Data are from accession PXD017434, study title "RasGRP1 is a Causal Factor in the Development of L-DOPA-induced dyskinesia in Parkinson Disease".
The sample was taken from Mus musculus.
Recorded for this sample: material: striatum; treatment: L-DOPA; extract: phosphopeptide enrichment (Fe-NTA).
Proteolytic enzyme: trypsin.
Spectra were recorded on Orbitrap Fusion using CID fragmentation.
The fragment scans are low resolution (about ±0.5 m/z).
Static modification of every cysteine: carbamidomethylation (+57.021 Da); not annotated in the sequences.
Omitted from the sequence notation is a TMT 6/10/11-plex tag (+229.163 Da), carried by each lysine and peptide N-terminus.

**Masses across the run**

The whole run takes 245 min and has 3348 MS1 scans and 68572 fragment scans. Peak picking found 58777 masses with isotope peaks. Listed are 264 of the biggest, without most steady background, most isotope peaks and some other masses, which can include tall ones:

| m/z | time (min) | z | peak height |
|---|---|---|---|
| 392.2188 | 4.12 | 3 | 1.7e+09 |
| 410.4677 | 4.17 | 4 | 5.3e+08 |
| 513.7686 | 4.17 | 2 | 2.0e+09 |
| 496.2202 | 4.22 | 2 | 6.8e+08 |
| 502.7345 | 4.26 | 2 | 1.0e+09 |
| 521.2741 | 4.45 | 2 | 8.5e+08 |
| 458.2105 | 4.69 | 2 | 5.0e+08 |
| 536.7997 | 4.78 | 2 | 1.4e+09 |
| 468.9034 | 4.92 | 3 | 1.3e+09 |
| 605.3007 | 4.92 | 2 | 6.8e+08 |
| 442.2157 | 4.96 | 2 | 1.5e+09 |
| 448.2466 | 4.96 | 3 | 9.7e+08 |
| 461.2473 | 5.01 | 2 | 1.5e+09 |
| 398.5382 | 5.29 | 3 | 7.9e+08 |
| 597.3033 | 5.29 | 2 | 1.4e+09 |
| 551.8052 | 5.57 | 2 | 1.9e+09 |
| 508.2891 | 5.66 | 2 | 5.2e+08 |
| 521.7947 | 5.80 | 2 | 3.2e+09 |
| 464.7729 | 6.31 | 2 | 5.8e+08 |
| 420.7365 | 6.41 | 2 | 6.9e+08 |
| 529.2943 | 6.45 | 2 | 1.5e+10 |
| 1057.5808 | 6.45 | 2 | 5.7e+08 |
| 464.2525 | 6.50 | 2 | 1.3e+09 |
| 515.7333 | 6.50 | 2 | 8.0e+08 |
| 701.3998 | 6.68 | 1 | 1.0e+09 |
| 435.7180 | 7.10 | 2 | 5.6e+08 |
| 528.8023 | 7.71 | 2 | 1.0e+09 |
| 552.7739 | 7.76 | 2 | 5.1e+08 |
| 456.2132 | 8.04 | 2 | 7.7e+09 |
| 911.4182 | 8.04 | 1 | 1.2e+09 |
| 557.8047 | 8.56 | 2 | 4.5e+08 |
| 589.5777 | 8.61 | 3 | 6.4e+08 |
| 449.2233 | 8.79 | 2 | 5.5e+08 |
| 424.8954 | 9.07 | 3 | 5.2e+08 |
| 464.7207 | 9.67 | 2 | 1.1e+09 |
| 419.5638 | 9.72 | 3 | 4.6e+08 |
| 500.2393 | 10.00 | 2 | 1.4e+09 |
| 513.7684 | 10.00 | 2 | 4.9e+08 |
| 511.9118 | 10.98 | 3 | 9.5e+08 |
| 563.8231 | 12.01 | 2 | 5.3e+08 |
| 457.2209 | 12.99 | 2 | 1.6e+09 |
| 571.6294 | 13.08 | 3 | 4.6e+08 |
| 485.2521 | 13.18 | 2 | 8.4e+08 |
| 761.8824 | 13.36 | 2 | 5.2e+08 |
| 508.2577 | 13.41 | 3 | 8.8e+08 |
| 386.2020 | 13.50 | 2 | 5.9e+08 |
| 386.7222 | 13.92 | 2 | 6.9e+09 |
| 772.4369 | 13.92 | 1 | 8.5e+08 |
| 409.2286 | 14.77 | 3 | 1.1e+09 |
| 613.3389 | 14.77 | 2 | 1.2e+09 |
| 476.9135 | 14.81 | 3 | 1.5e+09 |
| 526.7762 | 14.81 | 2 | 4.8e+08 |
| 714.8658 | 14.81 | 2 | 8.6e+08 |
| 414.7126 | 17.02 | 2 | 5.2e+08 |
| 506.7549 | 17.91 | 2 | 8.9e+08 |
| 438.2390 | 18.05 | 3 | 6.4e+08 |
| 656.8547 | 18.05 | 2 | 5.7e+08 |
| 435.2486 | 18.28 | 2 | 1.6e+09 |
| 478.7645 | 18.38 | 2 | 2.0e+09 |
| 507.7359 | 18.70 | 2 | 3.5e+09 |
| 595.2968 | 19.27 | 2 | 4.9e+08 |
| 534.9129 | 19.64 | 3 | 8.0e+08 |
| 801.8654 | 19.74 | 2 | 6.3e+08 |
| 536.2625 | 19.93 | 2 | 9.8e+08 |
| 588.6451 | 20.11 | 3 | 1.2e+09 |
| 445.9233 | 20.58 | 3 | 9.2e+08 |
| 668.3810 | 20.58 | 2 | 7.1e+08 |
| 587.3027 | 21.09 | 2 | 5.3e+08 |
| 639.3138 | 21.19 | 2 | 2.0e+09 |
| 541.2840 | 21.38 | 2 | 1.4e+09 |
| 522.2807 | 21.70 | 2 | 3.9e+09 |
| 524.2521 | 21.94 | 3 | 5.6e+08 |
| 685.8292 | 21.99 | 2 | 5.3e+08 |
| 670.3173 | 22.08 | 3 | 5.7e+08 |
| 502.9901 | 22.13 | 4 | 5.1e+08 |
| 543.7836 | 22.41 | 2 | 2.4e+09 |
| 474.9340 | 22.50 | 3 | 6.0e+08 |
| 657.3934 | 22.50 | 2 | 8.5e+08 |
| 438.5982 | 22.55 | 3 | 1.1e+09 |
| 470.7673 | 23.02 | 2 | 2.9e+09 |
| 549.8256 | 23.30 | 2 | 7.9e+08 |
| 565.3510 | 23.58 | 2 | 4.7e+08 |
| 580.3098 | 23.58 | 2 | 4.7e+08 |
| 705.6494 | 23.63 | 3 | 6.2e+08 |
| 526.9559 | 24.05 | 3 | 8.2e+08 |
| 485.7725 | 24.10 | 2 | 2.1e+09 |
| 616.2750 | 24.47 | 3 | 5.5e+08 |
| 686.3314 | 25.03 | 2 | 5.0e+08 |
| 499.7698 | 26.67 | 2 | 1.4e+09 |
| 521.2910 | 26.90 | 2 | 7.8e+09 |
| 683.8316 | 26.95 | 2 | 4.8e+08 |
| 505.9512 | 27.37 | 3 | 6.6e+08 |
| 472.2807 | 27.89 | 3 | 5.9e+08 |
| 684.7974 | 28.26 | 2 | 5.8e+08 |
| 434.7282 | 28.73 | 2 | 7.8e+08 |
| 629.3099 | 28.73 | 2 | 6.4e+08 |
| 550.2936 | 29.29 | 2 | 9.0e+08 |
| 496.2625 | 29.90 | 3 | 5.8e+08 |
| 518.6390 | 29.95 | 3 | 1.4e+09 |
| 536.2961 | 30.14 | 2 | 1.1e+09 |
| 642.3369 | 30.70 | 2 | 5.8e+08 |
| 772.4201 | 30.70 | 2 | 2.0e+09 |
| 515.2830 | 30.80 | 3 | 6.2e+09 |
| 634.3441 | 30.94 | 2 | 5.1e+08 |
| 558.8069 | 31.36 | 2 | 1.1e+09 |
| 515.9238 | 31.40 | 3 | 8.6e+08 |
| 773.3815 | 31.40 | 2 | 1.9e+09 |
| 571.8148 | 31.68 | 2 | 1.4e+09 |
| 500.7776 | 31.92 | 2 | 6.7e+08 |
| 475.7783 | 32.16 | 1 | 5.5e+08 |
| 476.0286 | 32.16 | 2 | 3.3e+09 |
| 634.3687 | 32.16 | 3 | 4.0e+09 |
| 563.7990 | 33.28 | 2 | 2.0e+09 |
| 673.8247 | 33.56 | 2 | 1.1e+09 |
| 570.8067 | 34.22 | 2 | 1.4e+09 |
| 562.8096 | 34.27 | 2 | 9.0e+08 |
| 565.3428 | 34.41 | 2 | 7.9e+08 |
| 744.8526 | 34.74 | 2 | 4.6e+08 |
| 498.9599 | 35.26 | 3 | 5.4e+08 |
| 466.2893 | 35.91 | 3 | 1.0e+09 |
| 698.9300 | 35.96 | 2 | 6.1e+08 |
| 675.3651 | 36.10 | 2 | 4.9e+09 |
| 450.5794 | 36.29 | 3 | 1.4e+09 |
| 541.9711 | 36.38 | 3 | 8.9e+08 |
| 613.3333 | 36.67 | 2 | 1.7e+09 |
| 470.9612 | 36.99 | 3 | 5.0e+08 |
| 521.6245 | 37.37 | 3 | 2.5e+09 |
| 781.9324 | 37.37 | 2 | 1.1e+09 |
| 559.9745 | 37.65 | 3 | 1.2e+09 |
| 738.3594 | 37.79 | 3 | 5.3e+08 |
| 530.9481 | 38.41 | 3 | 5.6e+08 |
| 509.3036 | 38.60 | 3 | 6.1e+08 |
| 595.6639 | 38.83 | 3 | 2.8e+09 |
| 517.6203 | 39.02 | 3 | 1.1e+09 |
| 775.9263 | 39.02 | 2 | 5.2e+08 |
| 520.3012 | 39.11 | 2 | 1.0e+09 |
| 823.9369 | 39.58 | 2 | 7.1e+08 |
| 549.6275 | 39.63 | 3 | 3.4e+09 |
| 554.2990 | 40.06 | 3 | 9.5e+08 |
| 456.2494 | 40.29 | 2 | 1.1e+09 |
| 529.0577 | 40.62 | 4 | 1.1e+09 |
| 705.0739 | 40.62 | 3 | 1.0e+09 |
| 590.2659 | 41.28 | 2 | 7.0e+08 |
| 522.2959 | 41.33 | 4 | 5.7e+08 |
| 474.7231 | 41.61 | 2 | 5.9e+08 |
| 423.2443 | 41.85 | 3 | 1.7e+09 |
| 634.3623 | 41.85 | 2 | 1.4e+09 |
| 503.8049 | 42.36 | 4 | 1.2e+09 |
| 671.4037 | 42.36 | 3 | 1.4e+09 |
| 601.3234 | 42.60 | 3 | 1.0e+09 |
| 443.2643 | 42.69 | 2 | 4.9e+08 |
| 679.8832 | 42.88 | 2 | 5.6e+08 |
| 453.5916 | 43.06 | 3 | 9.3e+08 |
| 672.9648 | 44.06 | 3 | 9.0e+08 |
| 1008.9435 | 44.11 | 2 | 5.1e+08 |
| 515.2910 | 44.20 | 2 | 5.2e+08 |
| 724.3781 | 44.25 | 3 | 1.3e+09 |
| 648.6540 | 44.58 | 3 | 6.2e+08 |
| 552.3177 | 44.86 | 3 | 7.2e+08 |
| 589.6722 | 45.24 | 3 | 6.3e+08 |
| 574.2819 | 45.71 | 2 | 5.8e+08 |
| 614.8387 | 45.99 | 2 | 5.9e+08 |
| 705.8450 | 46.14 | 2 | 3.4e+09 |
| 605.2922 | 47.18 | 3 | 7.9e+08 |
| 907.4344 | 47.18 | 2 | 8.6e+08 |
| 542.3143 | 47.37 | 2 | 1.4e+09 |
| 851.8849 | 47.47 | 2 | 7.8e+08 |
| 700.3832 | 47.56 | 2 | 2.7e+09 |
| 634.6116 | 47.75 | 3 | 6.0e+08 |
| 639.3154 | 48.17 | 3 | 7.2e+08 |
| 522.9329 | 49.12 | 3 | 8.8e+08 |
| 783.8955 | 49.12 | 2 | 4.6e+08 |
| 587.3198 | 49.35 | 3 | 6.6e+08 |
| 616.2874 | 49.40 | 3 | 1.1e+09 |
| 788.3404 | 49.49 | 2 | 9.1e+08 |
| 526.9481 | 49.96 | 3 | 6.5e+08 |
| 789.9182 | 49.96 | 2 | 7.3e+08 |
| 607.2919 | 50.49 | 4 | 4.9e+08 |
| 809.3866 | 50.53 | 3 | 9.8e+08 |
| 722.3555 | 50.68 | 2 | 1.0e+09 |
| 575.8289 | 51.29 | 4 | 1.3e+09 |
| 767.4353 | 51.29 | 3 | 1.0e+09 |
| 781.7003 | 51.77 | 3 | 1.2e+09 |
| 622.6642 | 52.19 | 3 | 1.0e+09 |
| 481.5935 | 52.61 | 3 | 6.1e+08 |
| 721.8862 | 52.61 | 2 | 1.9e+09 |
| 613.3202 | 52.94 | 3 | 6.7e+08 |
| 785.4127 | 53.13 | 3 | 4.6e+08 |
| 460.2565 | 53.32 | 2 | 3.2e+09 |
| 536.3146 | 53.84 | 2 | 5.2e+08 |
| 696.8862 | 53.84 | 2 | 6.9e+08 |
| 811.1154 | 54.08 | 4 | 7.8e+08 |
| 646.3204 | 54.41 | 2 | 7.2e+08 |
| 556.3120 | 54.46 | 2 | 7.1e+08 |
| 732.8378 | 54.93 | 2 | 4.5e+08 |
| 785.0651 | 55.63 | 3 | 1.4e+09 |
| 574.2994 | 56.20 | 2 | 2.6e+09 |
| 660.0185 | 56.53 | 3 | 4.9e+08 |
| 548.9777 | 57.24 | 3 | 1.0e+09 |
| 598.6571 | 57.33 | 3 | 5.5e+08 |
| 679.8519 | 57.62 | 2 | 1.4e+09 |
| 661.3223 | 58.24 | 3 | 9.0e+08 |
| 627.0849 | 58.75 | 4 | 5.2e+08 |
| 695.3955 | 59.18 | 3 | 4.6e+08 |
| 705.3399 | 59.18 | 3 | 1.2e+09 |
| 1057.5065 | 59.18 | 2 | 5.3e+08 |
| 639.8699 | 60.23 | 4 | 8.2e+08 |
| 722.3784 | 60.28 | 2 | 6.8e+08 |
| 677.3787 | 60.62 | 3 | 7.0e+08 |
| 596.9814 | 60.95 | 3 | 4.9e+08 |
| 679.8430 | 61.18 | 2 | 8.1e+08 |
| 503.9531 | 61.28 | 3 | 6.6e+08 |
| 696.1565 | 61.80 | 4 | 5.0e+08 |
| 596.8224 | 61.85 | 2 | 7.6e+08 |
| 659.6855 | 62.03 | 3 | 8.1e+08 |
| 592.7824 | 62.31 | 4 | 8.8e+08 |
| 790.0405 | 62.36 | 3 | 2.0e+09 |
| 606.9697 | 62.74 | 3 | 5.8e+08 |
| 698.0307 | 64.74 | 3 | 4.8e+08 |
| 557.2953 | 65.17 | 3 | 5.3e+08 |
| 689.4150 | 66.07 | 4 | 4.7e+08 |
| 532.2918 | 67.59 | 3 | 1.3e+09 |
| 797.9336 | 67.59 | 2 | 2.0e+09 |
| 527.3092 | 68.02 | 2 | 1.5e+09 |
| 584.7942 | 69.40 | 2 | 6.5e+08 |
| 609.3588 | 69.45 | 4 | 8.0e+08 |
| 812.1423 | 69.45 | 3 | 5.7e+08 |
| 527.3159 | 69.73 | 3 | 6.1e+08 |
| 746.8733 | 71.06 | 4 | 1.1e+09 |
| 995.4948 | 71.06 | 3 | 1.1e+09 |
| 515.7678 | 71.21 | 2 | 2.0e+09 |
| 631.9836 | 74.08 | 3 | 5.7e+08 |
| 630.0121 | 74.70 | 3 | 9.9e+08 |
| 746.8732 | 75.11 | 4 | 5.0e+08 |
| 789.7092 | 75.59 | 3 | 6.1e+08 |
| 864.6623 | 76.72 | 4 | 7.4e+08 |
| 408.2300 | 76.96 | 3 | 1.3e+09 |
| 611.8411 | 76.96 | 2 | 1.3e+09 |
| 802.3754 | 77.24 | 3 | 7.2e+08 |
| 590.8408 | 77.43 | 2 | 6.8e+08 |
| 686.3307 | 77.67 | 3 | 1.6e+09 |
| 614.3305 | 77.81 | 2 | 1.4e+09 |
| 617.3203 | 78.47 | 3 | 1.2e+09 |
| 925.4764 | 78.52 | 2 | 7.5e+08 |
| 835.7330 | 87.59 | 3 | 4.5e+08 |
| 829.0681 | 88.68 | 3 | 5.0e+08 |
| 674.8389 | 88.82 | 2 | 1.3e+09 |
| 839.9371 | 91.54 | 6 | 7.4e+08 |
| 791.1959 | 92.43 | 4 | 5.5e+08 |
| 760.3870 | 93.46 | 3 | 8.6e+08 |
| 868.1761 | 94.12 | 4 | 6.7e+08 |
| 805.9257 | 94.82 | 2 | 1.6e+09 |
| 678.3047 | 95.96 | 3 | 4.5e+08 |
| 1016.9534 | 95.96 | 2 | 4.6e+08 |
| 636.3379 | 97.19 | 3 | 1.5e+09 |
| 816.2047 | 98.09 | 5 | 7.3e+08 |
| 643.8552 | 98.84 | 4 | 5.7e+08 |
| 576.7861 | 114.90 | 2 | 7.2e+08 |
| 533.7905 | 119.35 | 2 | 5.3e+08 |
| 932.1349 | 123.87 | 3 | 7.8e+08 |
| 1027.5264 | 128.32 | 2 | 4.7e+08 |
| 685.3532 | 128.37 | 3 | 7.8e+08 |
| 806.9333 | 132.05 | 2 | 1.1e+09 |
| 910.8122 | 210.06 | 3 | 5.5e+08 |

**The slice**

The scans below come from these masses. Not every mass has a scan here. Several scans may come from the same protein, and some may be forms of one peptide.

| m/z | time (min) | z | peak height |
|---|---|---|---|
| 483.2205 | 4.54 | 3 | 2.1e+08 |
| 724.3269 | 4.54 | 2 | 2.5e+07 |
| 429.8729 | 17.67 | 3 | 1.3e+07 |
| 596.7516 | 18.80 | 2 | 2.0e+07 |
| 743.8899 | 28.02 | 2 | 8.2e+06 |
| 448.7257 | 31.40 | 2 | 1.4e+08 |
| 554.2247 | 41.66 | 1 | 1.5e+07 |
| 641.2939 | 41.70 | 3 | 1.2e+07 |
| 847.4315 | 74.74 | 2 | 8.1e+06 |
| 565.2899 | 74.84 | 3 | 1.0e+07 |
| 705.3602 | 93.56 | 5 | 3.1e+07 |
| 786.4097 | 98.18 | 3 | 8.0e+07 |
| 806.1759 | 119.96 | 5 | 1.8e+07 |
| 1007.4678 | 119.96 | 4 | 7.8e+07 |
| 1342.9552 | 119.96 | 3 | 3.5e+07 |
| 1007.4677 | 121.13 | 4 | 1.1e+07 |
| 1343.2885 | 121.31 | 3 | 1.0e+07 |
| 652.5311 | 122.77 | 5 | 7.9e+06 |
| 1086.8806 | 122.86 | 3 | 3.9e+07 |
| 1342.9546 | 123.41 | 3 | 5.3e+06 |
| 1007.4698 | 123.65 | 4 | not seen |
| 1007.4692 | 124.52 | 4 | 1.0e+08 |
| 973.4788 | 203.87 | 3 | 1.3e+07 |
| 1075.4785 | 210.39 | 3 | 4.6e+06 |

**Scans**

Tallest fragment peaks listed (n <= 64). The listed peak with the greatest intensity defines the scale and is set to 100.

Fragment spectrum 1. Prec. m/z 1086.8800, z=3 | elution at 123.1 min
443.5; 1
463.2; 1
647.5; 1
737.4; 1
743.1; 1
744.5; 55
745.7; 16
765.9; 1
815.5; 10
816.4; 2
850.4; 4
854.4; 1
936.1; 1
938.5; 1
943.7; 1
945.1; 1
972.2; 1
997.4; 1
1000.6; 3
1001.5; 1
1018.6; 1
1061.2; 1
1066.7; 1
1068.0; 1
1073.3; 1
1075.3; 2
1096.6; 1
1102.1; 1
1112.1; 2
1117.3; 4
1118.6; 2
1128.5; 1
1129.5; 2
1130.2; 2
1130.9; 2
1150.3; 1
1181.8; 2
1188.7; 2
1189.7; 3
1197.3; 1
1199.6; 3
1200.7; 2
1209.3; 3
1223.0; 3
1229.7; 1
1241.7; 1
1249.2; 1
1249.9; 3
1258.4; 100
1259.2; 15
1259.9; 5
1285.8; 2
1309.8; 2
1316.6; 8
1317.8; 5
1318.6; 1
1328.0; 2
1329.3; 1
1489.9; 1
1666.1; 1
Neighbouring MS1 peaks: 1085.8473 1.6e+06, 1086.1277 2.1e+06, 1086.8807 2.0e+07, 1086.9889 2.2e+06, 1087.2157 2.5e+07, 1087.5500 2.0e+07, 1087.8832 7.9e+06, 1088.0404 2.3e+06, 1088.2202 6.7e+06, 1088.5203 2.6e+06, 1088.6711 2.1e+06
Sequences that fit:
  AAAT[Phospho]PEPAVAQPDSTALEGATGQAPPSSK [0.99]
Annotated peaks:
| m/z | ion |
|---|---|
| 744.5 | y(5) |
| 815.5 | y(6) |
| 816.4 | y(6) M+1 |
| 850.4 | b(6) |
| 1000.6 | y(8) |
| 1001.5 | y(8) M+1 |
| 1130.2 | b(21)^2+ |
| 1188.7 | b(10) |
| 1209.3 | b(24)-H3PO4^2+ |
| 1258.4 | b(24)^2+ |
| 1316.6 | b(11) |
| 1317.8 | b(11) M+1 |

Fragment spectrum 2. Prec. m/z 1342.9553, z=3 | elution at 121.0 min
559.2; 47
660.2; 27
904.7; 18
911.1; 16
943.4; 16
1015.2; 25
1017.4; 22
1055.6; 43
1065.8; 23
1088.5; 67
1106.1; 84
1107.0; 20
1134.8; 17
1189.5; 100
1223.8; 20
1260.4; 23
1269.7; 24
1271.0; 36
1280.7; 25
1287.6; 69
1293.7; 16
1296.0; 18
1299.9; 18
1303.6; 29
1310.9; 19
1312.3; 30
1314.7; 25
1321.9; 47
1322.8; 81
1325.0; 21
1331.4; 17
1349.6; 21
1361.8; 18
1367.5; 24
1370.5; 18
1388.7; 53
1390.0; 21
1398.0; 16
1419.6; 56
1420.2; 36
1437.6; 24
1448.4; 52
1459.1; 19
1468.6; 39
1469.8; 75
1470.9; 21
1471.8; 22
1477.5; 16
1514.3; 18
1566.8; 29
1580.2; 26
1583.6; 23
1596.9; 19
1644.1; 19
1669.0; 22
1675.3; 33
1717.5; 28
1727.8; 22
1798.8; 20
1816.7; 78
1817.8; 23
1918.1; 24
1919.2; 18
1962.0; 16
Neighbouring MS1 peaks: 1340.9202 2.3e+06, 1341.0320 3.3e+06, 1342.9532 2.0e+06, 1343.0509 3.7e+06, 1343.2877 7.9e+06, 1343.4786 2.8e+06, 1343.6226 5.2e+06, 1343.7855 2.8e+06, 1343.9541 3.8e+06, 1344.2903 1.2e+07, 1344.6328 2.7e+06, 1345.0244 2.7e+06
Sequences that fit:
  SATPATDGSATPATDGSVTPATDGSITPATDGS[Phospho]VTPATDR [0.25]
  SATPATDGSATPATDGSVTPATDGSITPATDGSVT[Phospho]PATDR [0.15]
  SATPATDGSATPATDGSVTPATDGSITPAT[Phospho]DGSVTPATDR [0.10]
  SATPATDGSATPATDGSVTPATDGSIT[Phospho]PATDGSVTPATDR [0.10]
Same sequence; the site is what is uncertain.
Annotated peaks for the first candidate:
| m/z | ion |
|---|---|
| 559.2 | y(5) |
| 660.2 | y(6) |
| 1017.4 | b(9) |
| 1055.6 | y(21)^2+ |
| 1088.5 | b(10) |
| 1106.1 | y(22)^2+ |
| 1189.5 | b(11) |
| 1223.8 | b(25)^2+ |
| 1271.0 | b(26)-H2O^2+ |
| 1321.9 | b(27)-H2O^2+ or y(28)-H3PO4^2+ |
| 1349.6 | y(13)-H2O |
| 1367.5 | y(13) |
| 1419.6 | y(29)^2+ |
| 1468.6 | y(14) |
| 1469.8 | y(30)^2+ |
| 1675.3 | b(34)-H2O^2+ |
| 1798.8 | b(18)-H2O |
| 1816.7 | b(18) |
| 1817.8 | b(18) M+1 |

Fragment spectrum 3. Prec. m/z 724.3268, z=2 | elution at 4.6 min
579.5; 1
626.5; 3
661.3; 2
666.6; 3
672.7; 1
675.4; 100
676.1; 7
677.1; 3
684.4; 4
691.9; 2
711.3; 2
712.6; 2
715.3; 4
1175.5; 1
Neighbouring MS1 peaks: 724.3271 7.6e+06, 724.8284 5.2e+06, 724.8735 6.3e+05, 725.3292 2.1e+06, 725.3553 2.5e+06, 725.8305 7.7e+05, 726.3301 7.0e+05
Sequences that fit:
  HANNTAS[Phospho]MHR [0.35]
  HANNT[Phospho]ASMHR [0.25]
Same sequence; the site is what is uncertain.
Annotated peaks for the first candidate:
| m/z | ion |
|---|---|
| 666.6 | b(4) |
| 675.4 | p-H3PO4^2+ |
| 684.4 | y(6)-H3PO4 |
| 715.3 | p-H2O^2+ |
| 1175.5 | b(9)-H3PO4 |

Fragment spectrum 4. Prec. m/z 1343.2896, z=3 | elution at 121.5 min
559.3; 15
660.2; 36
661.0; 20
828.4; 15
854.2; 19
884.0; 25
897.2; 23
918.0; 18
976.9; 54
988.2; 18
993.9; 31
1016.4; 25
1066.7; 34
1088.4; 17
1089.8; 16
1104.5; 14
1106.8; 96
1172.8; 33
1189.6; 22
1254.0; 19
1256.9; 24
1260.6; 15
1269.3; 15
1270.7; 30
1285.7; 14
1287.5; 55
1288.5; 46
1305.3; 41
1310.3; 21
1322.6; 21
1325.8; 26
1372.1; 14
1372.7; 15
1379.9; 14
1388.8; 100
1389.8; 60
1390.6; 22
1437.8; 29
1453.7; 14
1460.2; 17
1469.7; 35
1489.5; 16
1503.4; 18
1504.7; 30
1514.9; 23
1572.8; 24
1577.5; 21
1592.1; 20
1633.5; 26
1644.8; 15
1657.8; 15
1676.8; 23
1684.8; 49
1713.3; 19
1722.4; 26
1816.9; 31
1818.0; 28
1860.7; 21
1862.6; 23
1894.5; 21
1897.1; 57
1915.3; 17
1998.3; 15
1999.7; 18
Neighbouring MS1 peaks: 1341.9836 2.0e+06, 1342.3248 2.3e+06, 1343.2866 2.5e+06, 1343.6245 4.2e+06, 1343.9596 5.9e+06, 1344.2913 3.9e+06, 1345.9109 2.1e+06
Sequences that fit:
  SATPATDGSATPATDGSVT[Phospho]PATDGSITPATDGSVTPATDR as its M+1 isotope [0.50]
  SATPATDGSATPATDGS[Phospho]VTPATDGSITPATDGSVTPATDR as its M+1 isotope [0.05]
  SATPATDGSATPATDGSVTPAT[Phospho]DGSITPATDGSVTPATDR as its M+1 isotope [0.05]
  SATPATDGSATPATDGSVTPATDGS[Phospho]ITPATDGSVTPATDR as its M+1 isotope [0.05]
Same sequence; the site is what is uncertain.
Annotated peaks for the first candidate:
| m/z | ion |
|---|---|
| 559.3 | y(5) |
| 660.2 | y(6) |
| 661.0 | y(6) M+1 |
| 828.4 | y(8)-H2O |
| 1088.4 | b(10) |
| 1189.6 | b(11) |
| 1287.5 | y(13) |
| 1288.5 | y(13) M+1 |
| 1310.3 | p-H3PO4^3+ |
| 1388.8 | y(14) |
| 1389.8 | y(14) M+1 |
| 1676.8 | y(35)-H2O^2+ |
| 1816.9 | b(18) |
| 1818.0 | b(18) M+1 |

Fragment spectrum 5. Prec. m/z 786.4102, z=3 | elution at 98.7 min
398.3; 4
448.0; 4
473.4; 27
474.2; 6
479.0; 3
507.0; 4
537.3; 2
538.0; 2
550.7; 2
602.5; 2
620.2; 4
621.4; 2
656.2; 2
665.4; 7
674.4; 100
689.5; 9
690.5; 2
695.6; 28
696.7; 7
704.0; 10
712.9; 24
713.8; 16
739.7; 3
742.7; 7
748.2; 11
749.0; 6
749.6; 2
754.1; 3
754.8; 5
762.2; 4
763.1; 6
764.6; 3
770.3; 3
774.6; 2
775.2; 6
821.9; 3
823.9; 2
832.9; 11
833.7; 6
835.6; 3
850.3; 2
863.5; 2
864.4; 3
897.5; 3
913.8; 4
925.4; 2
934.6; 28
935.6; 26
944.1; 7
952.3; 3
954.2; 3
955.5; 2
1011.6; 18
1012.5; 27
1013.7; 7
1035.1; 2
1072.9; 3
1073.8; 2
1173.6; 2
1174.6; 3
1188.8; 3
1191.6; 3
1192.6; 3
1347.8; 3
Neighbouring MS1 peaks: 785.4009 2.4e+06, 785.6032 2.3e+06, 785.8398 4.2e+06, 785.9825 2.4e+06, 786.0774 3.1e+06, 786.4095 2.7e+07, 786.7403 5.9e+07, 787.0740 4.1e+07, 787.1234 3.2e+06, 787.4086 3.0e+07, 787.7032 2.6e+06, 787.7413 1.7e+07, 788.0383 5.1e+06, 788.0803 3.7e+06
Sequences that fit: not identified

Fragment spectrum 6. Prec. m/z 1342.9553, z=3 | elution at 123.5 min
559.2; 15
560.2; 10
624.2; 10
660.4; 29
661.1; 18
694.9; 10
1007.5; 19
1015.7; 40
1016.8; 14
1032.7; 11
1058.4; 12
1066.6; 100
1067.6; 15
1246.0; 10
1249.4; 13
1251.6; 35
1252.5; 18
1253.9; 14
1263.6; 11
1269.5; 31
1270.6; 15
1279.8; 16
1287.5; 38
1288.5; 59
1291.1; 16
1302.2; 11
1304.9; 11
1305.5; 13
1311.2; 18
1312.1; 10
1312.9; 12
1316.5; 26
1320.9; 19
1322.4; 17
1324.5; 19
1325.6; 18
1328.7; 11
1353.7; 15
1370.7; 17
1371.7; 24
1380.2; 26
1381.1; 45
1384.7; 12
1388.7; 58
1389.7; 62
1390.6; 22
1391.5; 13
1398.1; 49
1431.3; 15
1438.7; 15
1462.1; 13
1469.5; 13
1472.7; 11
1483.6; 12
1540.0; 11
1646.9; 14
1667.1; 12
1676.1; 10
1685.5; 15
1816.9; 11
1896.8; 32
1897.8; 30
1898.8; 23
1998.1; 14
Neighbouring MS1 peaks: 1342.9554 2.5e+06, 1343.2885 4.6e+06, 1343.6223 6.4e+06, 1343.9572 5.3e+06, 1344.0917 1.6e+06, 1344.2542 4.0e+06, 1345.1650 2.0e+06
Sequences that fit:
  SAT[Phospho]PATDGSATPATDGSVTPATDGSITPATDGSVTPATDR [0.35]
  SATPATDGS[Phospho]ATPATDGSVTPATDGSITPATDGSVTPATDR [0.10]
  SATPAT[Phospho]DGSATPATDGSVTPATDGSITPATDGSVTPATDR [0.05]
Same sequence; the site is what is uncertain.
Annotated peaks for the first candidate:
| m/z | ion |
|---|---|
| 559.2 | y(5) |
| 660.4 | y(6) |
| 694.9 | y(14)^2+ |
| 1015.7 | y(21)^2+ |
| 1251.6 | b(11)-H2O |
| 1252.5 | b(11)-H2O M+1 |
| 1263.6 | b(25)^2+ |
| 1269.5 | b(11) |
| 1270.6 | b(11) M+1 |
| 1287.5 | y(13) |
| 1311.2 | b(26)-H2O^2+ |
| 1388.7 | y(14) |
| 1389.7 | y(14) M+1 |
| 1896.8 | b(18) |
| 1897.8 | b(18) M+1 |

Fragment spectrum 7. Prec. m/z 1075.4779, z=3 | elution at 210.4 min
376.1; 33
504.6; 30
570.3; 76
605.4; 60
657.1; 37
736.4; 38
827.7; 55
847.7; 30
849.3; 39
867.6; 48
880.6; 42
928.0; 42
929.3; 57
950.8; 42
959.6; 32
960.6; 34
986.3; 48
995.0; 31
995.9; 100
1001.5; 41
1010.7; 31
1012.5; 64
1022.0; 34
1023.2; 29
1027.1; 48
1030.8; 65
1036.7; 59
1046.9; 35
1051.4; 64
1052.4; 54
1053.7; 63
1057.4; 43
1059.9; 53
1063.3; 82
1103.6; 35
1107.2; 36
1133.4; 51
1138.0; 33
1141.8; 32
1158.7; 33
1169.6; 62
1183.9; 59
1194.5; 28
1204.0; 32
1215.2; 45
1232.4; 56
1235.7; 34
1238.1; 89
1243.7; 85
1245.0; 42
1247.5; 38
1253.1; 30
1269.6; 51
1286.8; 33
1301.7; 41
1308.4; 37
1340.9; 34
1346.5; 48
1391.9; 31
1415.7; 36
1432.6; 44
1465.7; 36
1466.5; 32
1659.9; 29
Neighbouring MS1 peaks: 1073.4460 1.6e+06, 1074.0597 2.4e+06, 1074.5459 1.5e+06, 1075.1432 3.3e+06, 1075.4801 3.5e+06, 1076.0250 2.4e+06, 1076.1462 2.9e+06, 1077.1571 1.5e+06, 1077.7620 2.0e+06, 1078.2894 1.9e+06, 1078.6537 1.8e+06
Sequences that fit: unidentified

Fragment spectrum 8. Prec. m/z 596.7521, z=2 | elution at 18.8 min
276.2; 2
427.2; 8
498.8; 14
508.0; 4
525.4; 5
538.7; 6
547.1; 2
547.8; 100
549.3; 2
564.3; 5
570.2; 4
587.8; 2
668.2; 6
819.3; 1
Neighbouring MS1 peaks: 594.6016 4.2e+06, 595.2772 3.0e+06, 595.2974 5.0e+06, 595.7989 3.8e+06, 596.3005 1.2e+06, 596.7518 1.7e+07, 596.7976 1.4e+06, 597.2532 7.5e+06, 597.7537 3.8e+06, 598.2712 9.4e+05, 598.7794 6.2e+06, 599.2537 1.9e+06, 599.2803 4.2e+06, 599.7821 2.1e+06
Sequences that fit:
  GGT[Phospho]PAGS[Phospho]TR [0.85]
Annotated peaks:
| m/z | ion |
|---|---|
| 276.2 | y(2) |
| 427.2 | b(3)-H3PO4 |
| 525.4 | b(3) |
| 547.8 | p-H3PO4^2+ |
| 570.2 | y(6)-H3PO4 |
| 587.8 | p-H2O^2+ |
| 668.2 | y(6) |
| 819.3 | b(7)-H3PO4 |

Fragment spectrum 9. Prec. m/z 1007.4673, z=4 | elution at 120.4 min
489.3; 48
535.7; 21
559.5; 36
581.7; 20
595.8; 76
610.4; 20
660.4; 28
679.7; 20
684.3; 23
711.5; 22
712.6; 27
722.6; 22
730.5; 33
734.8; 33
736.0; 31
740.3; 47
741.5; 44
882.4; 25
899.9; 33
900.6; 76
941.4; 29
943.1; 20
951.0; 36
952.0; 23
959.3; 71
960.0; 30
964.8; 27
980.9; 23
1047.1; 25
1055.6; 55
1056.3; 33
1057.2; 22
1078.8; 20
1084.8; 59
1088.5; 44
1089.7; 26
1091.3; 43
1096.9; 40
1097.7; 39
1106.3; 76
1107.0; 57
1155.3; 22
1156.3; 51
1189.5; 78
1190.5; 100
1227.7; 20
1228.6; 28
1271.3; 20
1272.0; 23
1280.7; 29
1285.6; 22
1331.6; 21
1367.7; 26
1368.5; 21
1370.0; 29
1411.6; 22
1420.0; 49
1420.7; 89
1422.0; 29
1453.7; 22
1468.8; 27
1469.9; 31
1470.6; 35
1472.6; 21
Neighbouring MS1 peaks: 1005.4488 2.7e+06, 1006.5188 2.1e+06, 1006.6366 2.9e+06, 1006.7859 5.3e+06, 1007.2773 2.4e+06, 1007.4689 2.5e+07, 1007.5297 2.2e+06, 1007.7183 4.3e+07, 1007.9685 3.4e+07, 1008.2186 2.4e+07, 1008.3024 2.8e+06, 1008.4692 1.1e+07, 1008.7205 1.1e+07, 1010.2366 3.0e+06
Sequences that fit:
  SATPATDGSATPATDGSVTPATDGSITPATDGSVT[Phospho]PATDR [0.60]
  SATPATDGSATPATDGSVTPATDGSITPATDGS[Phospho]VTPATDR [0.10]
  SATPATDGSATPATDGSVTPATDGSITPAT[Phospho]DGSVTPATDR [0.05]
  SATPATDGSATPATDGSVTPATDGSIT[Phospho]PATDGSVTPATDR [0.05]
Same sequence; the site is what is uncertain.
Annotated peaks for the first candidate:
| m/z | ion |
|---|---|
| 489.3 | b(3) |
| 684.3 | y(13)^2+ |
| 734.8 | y(14)^2+ |
| 740.3 | y(6) |
| 1055.6 | y(21)^2+ |
| 1088.5 | b(10) |
| 1106.3 | y(22)^2+ |
| 1189.5 | b(11) |
| 1227.7 | y(25)^2+ |
| 1271.3 | b(26)-H2O^2+ |
| 1367.7 | y(13) |
| 1420.0 | y(29)^2+ |
| 1468.8 | y(14) |
| 1470.6 | y(30)^2+ |

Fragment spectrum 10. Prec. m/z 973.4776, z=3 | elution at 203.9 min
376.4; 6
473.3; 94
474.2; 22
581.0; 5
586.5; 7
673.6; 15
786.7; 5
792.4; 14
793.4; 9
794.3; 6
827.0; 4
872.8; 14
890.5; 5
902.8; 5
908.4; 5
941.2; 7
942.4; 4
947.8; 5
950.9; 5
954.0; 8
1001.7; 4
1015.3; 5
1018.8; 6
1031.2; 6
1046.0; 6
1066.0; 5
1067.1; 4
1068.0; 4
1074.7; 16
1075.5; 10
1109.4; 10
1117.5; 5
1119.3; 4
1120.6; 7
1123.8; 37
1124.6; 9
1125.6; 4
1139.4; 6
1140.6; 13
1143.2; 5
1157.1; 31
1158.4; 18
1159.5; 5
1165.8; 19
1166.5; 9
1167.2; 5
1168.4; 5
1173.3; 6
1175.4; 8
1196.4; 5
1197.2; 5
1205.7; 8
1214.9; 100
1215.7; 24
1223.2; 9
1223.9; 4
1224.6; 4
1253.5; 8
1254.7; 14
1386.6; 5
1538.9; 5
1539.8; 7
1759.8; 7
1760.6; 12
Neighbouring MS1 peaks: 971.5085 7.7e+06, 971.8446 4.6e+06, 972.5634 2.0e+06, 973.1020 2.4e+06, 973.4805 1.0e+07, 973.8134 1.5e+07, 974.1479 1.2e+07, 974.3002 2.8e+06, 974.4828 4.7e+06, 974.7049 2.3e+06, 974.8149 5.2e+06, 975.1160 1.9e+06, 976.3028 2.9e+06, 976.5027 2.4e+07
Sequences that fit:
  SAPS[Phospho]S[Phospho]APSTPLSTDAPEFLSIPK [0.50]
  S[Phospho]APS[Phospho]SAPSTPLSTDAPEFLSIPK [0.10]
  S[Phospho]APSS[Phospho]APSTPLSTDAPEFLSIPK [0.10]
  SAPS[Phospho]SAPST[Phospho]PLSTDAPEFLSIPK [0.05]
Same sequence; the site is what is uncertain.
Annotated peaks for the first candidate:
| m/z | ion |
|---|---|
| 376.4 | y(1) |
| 473.3 | y(2) |
| 474.2 | y(2) M+1 |
| 586.5 | y(3) |
| 673.6 | y(4) or y(10)^2+ |
| 786.7 | y(5) |
| 792.4 | b(6)-H3PO4 |
| 793.4 | b(6)-H3PO4 M+1 |
| 872.8 | y(14)^2+ |
| 890.5 | b(6) |
| 1015.3 | y(17)^2+ |
| 1074.7 | b(19)-H3PO4^2+ |
| 1123.8 | b(19)^2+ |
| 1167.2 | b(20)^2+ |
| 1175.4 | b(9) |
| 1214.9 | b(21)-H2O^2+ |
| 1223.2 | b(22)-H3PO4^2+ |
| 1254.7 | b(10)-H2O |
| 1759.8 | b(15) |

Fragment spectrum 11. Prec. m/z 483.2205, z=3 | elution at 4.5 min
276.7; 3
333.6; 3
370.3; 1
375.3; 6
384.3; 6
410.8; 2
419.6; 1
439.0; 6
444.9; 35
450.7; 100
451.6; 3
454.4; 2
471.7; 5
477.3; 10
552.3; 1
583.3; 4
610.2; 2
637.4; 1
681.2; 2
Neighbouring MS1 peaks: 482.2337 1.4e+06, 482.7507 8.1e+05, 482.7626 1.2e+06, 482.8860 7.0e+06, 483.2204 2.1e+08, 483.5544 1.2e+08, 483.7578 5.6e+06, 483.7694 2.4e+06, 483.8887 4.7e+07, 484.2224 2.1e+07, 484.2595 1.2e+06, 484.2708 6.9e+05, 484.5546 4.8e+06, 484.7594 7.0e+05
Sequences that fit:
  HANNTAS[Phospho]MHR [0.98]
Annotated peaks:
| m/z | ion |
|---|---|
| 276.7 | b(3)^2+ |
| 333.6 | b(4)^2+ |
| 375.3 | b(5)-H2O^2+ |
| 384.3 | b(5)^2+ |
| 410.8 | b(6)-H2O^2+ |
| 450.7 | p-H3PO4^3+ |
| 477.3 | p-H2O^3+ |
| 552.3 | b(3) |
| 583.3 | y(5)-H3PO4 |
| 610.2 | y(4) |
| 681.2 | y(5) |

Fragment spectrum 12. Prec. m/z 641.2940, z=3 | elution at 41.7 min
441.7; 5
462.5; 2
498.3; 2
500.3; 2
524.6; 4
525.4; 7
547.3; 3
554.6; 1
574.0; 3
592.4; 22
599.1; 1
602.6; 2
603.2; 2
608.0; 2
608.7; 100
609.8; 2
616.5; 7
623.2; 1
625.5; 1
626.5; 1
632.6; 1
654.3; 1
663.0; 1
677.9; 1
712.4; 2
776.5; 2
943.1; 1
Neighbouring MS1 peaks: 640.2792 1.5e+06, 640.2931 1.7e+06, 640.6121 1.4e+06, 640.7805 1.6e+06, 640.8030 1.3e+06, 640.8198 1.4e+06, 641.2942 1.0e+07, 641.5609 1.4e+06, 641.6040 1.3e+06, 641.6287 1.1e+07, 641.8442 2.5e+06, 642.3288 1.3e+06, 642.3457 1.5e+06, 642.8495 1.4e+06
Sequences that fit:
  SDDTQPS[Phospho]PERPMPR [0.90]
Annotated peaks:
| m/z | ion |
|---|---|
| 441.7 | y(7)^2+ |
| 500.3 | y(4) |
| 547.3 | b(3) |
| 574.0 | y(9)^2+ |
| 608.7 | p-H3PO4^3+ |
| 776.5 | b(5) |

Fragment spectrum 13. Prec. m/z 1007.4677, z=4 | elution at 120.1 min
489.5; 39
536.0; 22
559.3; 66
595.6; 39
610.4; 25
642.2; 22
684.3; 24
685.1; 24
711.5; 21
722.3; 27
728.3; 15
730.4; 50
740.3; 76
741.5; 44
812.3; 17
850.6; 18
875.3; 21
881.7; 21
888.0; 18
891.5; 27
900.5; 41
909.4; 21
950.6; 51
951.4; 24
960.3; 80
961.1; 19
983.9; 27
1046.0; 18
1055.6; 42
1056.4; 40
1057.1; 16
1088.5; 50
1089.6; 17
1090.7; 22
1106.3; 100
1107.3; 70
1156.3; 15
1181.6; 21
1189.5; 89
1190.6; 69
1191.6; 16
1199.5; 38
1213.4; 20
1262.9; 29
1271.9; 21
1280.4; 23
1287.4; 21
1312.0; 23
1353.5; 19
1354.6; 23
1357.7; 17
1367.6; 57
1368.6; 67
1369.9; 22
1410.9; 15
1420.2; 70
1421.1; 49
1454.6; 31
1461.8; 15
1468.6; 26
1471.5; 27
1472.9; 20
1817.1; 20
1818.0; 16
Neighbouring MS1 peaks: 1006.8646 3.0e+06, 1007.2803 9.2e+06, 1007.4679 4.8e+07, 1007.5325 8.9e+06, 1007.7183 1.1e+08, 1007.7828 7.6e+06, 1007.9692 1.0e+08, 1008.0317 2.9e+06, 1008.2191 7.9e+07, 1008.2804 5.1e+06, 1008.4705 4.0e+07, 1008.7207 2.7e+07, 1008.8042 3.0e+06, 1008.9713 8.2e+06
Sequences that fit:
  SATPATDGSATPATDGSVTPATDGSITPATDGSVT[Phospho]PATDR [0.90]
Annotated peaks:
| m/z | ion |
|---|---|
| 559.3 | y(5) |
| 642.2 | y(6)-H3PO4 |
| 684.3 | y(13)^2+ |
| 722.3 | y(6)-H2O |
| 740.3 | y(6) |
| 741.5 | y(6) M+1 |
| 909.4 | y(8)-NH3 or b(18)^2+ |
| 1055.6 | y(21)^2+ |
| 1088.5 | b(10) |
| 1089.6 | b(10) M+1 |
| 1106.3 | y(22)^2+ |
| 1189.5 | b(11) |
| 1190.6 | b(11) M+1 |
| 1199.5 | y(11) |
| 1280.4 | b(26)^2+ |
| 1357.7 | b(13) |
| 1367.6 | y(13) |
| 1468.6 | y(14) |

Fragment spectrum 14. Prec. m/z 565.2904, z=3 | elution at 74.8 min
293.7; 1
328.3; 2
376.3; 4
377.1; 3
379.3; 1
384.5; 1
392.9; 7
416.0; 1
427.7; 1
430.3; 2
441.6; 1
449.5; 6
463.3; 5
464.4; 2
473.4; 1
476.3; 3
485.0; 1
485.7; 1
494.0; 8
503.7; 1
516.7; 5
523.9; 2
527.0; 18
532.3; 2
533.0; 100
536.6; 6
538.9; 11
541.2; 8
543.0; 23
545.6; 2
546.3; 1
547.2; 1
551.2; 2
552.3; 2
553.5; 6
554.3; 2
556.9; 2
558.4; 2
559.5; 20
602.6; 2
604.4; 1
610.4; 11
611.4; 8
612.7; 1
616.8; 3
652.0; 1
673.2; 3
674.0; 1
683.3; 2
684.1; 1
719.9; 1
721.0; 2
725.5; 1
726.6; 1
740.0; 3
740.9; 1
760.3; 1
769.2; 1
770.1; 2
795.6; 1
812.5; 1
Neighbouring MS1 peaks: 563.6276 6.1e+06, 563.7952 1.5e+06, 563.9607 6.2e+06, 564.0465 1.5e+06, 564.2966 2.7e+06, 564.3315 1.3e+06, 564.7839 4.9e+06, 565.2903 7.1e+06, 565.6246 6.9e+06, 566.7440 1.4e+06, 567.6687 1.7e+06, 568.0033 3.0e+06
Sequences that fit:
  LSRS[Phospho]ESDFSK [0.90]
  LS[Phospho]RSESDFSK [0.05]
Same sequence; the site is what is uncertain.
Annotated peaks for the first candidate:
| m/z | ion |
|---|---|
| 328.3 | b(4)-H3PO4^2+ |
| 376.3 | y(1) |
| 392.9 | b(5)-H3PO4^2+ |
| 463.3 | y(2) |
| 464.4 | y(2) M+1 |
| 494.0 | b(7)-H3PO4^2+ |
| 533.0 | p-H3PO4^3+ |
| 543.0 | b(7)^2+ |
| 559.5 | p-H2O^3+ |
| 610.4 | y(3) |

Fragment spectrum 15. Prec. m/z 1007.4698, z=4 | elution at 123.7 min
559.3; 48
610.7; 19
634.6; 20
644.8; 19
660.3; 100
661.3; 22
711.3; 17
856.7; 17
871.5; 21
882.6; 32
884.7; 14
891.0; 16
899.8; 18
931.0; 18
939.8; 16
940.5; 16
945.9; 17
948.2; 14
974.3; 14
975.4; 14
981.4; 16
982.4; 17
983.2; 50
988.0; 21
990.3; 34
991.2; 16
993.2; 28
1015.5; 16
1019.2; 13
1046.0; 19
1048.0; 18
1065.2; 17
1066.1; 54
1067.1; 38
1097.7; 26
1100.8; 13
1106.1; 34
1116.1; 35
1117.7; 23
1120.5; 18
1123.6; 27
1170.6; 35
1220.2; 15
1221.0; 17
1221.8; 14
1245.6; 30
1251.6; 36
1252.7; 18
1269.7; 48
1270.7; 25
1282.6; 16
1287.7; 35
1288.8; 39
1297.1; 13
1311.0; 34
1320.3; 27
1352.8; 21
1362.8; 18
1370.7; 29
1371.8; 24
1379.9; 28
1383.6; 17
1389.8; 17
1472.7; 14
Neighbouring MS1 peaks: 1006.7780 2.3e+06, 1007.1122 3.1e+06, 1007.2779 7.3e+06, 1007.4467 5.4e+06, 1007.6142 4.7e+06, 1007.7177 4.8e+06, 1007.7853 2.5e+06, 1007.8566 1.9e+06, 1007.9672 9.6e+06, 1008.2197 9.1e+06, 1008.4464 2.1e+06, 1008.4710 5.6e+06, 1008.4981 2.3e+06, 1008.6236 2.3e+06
Sequences that fit:
  SAT[Phospho]PATDGSATPATDGSVTPATDGSITPATDGSVTPATDR [0.25]
  SATPATDGSAT[Phospho]PATDGSVTPATDGSITPATDGSVTPATDR [0.10]
  SATPATDGS[Phospho]ATPATDGSVTPATDGSITPATDGSVTPATDR [0.10]
  SATPAT[Phospho]DGSATPATDGSVTPATDGSITPATDGSVTPATDR [0.05]
Same sequence; the site is what is uncertain.
Annotated peaks for the first candidate:
| m/z | ion |
|---|---|
| 559.3 | y(5) |
| 660.3 | y(6) |
| 661.3 | y(6) M+1 |
| 983.2 | p-H3PO4^4+ |
| 1015.5 | y(21)^2+ |
| 1048.0 | b(20)^2+ |
| 1066.1 | y(22)^2+ |
| 1220.2 | b(24)^2+ |
| 1251.6 | b(11)-H2O |
| 1252.7 | b(11)-H2O M+1 |
| 1269.7 | b(11) |
| 1270.7 | b(11) M+1 |
| 1287.7 | y(13) |
| 1320.3 | b(26)^2+ |
| 1379.9 | y(29)^2+ |

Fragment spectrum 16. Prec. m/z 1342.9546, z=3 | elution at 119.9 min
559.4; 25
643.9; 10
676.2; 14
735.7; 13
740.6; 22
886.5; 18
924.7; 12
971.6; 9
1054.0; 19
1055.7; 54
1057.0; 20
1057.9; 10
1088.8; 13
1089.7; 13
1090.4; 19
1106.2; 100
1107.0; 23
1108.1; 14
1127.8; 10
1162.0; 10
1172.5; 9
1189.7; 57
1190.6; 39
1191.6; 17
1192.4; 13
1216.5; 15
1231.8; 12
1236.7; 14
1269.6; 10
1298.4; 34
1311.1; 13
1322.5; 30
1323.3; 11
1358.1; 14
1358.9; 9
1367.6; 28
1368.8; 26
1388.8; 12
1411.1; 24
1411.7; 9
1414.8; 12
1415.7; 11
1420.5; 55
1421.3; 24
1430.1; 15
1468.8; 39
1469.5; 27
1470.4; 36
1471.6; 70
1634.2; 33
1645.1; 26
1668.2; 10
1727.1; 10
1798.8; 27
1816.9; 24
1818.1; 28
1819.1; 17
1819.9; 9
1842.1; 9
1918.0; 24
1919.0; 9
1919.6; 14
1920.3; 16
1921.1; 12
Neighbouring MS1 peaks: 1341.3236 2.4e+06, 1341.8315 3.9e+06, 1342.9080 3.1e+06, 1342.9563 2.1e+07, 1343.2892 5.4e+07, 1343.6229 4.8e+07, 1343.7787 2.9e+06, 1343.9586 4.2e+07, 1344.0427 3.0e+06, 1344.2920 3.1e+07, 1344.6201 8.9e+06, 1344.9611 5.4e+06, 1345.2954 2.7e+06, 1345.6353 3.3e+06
The same neutral mass as scan 13, at another charge and at about the same time. The peaks in common include that scan's b(10), b(11), y(5), y(13), y(14), y(21)^2+ and y(22)^2+.
Sequences that fit:
  SATPATDGSATPATDGSVTPATDGSITPATDGSVT[Phospho]PATDR [0.65]
  SATPATDGSATPATDGSVTPATDGSITPATDGS[Phospho]VTPATDR [0.20]
  SATPATDGSATPATDGSVTPATDGSITPAT[Phospho]DGSVTPATDR [0.05]
Same sequence; the site is what is uncertain.
Annotated peaks for the first candidate:
| m/z | ion |
|---|---|
| 559.4 | y(5) |
| 740.6 | y(6) or b(6)-H2O |
| 971.6 | y(19)^2+ |
| 1055.7 | y(21)^2+ |
| 1088.8 | b(10) |
| 1106.2 | y(22)^2+ |
| 1172.5 | y(12)-H3PO4 |
| 1189.7 | b(11) |
| 1190.6 | b(11) M+1 |
| 1269.6 | y(13)-H3PO4 |
| 1367.6 | y(13) |
| 1368.8 | y(13) M+1 |
| 1414.8 | b(29)^2+ |
| 1468.8 | y(14) |
| 1470.4 | y(30)^2+ |
| 1816.9 | b(18) |
| 1818.1 | b(18) M+1 |
| 1918.0 | b(19) |
| 1919.0 | b(19) M+1 |

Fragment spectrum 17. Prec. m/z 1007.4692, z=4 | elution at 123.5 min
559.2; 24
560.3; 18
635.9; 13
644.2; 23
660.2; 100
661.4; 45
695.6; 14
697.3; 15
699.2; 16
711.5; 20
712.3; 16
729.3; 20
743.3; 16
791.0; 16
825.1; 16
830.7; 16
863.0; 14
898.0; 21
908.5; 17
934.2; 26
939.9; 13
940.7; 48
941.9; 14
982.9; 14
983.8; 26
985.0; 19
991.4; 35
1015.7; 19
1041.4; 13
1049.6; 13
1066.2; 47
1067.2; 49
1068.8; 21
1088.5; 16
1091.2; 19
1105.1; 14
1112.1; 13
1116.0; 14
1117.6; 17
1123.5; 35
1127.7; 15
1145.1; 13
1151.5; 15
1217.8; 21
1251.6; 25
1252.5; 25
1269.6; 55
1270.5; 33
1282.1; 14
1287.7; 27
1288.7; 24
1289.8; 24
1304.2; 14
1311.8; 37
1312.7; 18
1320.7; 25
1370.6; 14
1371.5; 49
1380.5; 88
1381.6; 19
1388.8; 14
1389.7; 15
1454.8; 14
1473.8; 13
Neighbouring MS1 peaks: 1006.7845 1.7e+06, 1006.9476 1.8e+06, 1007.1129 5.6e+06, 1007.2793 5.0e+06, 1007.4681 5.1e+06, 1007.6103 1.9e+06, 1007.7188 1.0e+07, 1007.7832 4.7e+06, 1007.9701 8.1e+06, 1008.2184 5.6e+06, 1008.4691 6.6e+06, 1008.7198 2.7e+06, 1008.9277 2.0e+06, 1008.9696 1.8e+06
Sequences that fit:
  SAT[Phospho]PATDGSATPATDGSVTPATDGSITPATDGSVTPATDR [0.15]
  SATPATDGSAT[Phospho]PATDGSVTPATDGSITPATDGSVTPATDR [0.10]
  SATPATDGS[Phospho]ATPATDGSVTPATDGSITPATDGSVTPATDR [0.05]
  SATPATDGSATPATDGSVT[Phospho]PATDGSITPATDGSVTPATDR [0.05]
Same sequence; the site is what is uncertain.
Annotated peaks for the first candidate:
| m/z | ion |
|---|---|
| 559.2 | y(5) |
| 660.2 | y(6) |
| 1015.7 | y(21)^2+ |
| 1066.2 | y(22)^2+ |
| 1116.0 | y(23)^2+ |
| 1251.6 | b(11)-H2O |
| 1252.5 | b(11)-H2O M+1 |
| 1269.6 | b(11) |
| 1270.5 | b(11) M+1 |
| 1287.7 | y(13) |
| 1288.7 | y(13) M+1 |
| 1388.8 | y(14) |
| 1389.7 | y(14) M+1 |
| 1454.8 | b(29)^2+ |

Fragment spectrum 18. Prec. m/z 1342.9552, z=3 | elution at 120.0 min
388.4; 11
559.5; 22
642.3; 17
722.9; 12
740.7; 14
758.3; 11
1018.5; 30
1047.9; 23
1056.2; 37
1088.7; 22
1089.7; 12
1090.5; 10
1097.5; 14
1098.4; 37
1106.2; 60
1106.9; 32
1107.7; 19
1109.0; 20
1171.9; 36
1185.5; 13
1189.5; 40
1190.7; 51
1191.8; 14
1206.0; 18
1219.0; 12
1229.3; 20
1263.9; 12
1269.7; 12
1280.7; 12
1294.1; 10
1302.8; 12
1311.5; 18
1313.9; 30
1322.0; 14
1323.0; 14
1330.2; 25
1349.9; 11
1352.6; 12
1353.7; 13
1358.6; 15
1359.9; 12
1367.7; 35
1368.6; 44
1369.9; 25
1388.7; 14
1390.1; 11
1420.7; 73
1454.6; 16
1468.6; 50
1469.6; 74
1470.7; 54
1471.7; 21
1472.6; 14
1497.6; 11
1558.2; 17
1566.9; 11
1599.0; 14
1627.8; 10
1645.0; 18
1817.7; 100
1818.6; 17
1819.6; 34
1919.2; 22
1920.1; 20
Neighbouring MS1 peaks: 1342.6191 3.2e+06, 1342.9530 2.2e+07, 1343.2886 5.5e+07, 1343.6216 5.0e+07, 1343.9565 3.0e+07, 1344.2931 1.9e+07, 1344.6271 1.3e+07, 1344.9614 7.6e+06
Same neutral mass as scan 13, at another charge and at about the same time. Recurring here: that scan's b(10), b(11), y(5), y(13), y(14) and y(22)^2+.
Sequences that fit:
  SATPATDGSATPATDGSVTPATDGSITPATDGSVT[Phospho]PATDR [0.55]
  SATPATDGSATPATDGSVT[Phospho]PATDGSITPATDGSVTPATDR [0.10]
  SATPATDGSATPATDGSVTPATDGSITPATDGS[Phospho]VTPATDR [0.10]
Same sequence; the site is what is uncertain.
Annotated peaks for the first candidate:
| m/z | ion |
|---|---|
| 388.4 | b(2) |
| 559.5 | y(5) |
| 642.3 | y(6)-H3PO4 |
| 758.3 | b(6) |
| 1088.7 | b(10) |
| 1089.7 | b(10) M+1 |
| 1098.4 | y(10) |
| 1106.2 | y(22)^2+ |
| 1106.9 | y(23)-H3PO4^2+ |
| 1189.5 | b(11) |
| 1269.7 | y(13)-H3PO4 |
| 1367.7 | y(13) |
| 1468.6 | y(14) |
| 1627.8 | y(17)-H3PO4 |

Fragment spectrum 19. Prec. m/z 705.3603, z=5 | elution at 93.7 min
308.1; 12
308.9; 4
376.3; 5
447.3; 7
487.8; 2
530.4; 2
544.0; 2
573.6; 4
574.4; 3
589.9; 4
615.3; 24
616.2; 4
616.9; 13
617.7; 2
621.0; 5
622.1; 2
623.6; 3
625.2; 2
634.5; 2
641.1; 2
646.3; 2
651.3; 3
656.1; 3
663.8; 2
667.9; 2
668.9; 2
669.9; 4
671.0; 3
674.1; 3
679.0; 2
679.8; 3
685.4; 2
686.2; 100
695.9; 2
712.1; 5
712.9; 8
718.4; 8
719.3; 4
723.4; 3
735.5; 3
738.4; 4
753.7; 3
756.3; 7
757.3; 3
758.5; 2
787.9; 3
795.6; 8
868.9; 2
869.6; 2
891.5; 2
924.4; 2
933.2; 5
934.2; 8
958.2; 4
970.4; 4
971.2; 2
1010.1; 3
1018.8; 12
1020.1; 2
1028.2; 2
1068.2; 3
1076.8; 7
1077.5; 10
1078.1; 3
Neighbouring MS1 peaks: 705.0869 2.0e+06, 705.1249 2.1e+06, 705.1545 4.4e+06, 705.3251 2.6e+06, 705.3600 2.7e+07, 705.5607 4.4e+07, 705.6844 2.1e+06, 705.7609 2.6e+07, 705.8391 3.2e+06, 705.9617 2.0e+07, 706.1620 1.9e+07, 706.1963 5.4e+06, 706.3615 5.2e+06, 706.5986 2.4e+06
Sequences that fit:
  SATPATDGRAT[Phospho]PATEESTVPATQSSALPAAK [0.65]
  SAT[Phospho]PATDGRATPATEESTVPATQSSALPAAK [0.15]
Same sequence; the site is what is uncertain.
Annotated peaks for the first candidate:
| m/z | ion |
|---|---|
| 308.1 | y(4)^2+ |
| 376.3 | y(1) |
| 447.3 | y(2) |
| 615.3 | y(4) |
| 616.2 | y(4) M+1 |
| 621.0 | b(11)-H3PO4^2+ |
| 686.2 | p-H3PO4^5+ |
| 868.9 | b(15)^2+ |
| 1018.8 | b(18)-H2O^2+ |
| 1077.5 | b(19)^2+ |

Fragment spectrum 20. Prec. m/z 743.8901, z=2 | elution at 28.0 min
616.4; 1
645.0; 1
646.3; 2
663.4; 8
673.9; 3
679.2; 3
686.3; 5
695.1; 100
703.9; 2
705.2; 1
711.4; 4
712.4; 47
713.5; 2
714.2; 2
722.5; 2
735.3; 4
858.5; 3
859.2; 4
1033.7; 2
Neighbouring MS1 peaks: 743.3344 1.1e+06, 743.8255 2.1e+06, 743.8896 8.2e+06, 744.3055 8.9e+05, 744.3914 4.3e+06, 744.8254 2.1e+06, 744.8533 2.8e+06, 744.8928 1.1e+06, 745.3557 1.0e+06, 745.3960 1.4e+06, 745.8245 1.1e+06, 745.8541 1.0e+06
Sequences that fit:
  GS[Phospho]PTRPNPPVR [0.55]
Annotated peaks:
| m/z | ion |
|---|---|
| 679.2 | y(6) |
| 695.1 | p-H3PO4^2+ |

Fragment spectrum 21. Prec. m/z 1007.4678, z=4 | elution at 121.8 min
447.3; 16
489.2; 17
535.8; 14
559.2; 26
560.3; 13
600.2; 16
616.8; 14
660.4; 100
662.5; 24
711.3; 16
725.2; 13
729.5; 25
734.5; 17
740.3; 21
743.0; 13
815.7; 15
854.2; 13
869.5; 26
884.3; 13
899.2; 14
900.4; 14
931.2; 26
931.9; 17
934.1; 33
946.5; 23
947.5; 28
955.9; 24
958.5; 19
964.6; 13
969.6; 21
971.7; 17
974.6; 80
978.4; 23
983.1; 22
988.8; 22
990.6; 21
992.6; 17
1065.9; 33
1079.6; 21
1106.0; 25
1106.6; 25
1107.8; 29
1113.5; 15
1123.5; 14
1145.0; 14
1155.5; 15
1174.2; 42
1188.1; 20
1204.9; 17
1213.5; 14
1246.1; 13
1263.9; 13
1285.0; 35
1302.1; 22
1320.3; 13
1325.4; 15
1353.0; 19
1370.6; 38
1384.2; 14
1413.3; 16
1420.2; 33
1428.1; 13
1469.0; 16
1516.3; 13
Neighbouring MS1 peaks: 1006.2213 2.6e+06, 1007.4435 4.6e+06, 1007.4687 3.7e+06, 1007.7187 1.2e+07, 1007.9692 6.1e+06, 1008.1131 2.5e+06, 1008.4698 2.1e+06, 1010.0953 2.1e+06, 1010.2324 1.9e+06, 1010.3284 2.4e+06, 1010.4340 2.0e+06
Sequences that fit:
  SATPATDGSATPATDGSVTPATDGSITPATDGSVT[Phospho]PATDR [0.20]
  SATPATDGSATPATDGSVTPATDGSITPATDGS[Phospho]VTPATDR [0.20]
  SATPATDGSATPATDGSVTPATDGSIT[Phospho]PATDGSVTPATDR [0.10]
  SATPATDGSAT[Phospho]PATDGSVTPATDGSITPATDGSVTPATDR [0.10]
Same sequence; the site is what is uncertain.
Annotated peaks for the first candidate:
| m/z | ion |
|---|---|
| 489.2 | b(3) |
| 559.2 | y(5) |
| 560.3 | y(5) M+1 |
| 600.2 | y(11)^2+ |
| 740.3 | y(6) |
| 1106.0 | y(22)^2+ |
| 1155.5 | y(23)^2+ |
| 1285.0 | y(26)^2+ |

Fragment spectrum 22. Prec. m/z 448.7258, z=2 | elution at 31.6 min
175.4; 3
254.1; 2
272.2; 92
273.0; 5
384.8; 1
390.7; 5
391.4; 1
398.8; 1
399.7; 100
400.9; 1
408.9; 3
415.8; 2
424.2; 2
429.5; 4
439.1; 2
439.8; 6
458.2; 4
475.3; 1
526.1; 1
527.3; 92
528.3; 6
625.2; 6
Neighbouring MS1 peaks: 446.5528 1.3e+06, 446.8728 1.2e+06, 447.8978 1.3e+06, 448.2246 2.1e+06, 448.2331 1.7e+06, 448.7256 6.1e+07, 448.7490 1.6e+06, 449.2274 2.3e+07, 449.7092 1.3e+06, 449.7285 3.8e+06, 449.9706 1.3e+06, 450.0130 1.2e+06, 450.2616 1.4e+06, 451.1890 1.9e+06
Sequences that fit: no confident match

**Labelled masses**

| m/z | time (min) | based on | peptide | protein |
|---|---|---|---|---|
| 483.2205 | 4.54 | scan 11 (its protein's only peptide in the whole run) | HANNTAS[Phospho]MHR | Cnr1 (rests on one peptide) |
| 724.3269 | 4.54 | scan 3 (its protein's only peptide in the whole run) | HANNTAS[Phospho]MHR (only a guess) | Cnr1, if the peptide is right (rests on one peptide) |
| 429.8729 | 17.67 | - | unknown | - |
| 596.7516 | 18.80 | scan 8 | GGT[Phospho]PAGS[Phospho]TR | Dpysl3 |
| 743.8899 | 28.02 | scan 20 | GS[Phospho]PTRPNPPVR (uncertain) | Dpysl3, if the peptide is right |
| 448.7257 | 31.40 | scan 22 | unknown | - |
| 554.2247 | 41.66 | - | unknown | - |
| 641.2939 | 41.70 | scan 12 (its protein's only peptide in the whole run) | SDDTQPS[Phospho]PERPMPR | Rimbp2 (rests on one peptide) |
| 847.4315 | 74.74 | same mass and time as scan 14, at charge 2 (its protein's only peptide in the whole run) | LSRS[Phospho]ESDFSK (site uncertain) | Unc13c (rests on one peptide) |
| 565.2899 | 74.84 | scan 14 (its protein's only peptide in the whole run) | LSRS[Phospho]ESDFSK (site uncertain) | Unc13c (rests on one peptide) |
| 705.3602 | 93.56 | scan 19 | SATPATDGRAT[Phospho]PATEESTVPATQSSALPAAK (uncertain) | Camkv, if the peptide is right |
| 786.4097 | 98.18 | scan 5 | unknown | - |
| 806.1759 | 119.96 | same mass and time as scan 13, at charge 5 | SATPATDGSATPATDGSVTPATDGSITPATDGSVT[Phospho]PATDR | Camkv |
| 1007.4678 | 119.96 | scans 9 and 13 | SATPATDGSATPATDGSVTPATDGSITPATDGSVT[Phospho]PATDR | Camkv |
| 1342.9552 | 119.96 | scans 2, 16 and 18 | SATPATDGSATPATDGSVTPATDGSITPATDGSVT[Phospho]PATDR (site uncertain) | Camkv |
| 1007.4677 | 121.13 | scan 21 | SATPATDGSATPATDGSVTPATDGSITPATDGSVT[Phospho]PATDR (only a guess) | Camkv, if the peptide is right |
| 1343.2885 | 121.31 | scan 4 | SATPATDGSATPATDGSVT[Phospho]PATDGSITPATDGSVTPATDR as its M+1 isotope (uncertain) | Camkv, if the peptide is right |
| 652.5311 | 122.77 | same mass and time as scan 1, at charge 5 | AAAT[Phospho]PEPAVAQPDSTALEGATGQAPPSSK | Camkv |
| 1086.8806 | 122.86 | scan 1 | AAAT[Phospho]PEPAVAQPDSTALEGATGQAPPSSK | Camkv |
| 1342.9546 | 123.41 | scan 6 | SAT[Phospho]PATDGSATPATDGSVTPATDGSITPATDGSVTPATDR (only a guess) | Camkv, if the peptide is right |
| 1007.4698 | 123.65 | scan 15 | SAT[Phospho]PATDGSATPATDGSVTPATDGSITPATDGSVTPATDR (only a guess) | Camkv, if the peptide is right |
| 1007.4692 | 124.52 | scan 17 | SAT[Phospho]PATDGSATPATDGSVTPATDGSITPATDGSVTPATDR (only a guess) | Camkv, if the peptide is right |
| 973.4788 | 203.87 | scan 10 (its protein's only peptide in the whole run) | SAPS[Phospho]S[Phospho]APSTPLSTDAPEFLSIPK (only a guess) | Pitpnc1, if the peptide is right (rests on one peptide) |
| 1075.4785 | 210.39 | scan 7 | unknown | - |

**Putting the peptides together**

- Scans 1, 9, 13 and 16: 2 peptides of CaM kinase-like vesicle-associated protein (Camkv, Q3UHL1). These scans cover residues 396-435 and 467-495 of its 512 residues. Scans 2, 4, 6, 15, 17, 18, 19 and 21 may belong here too.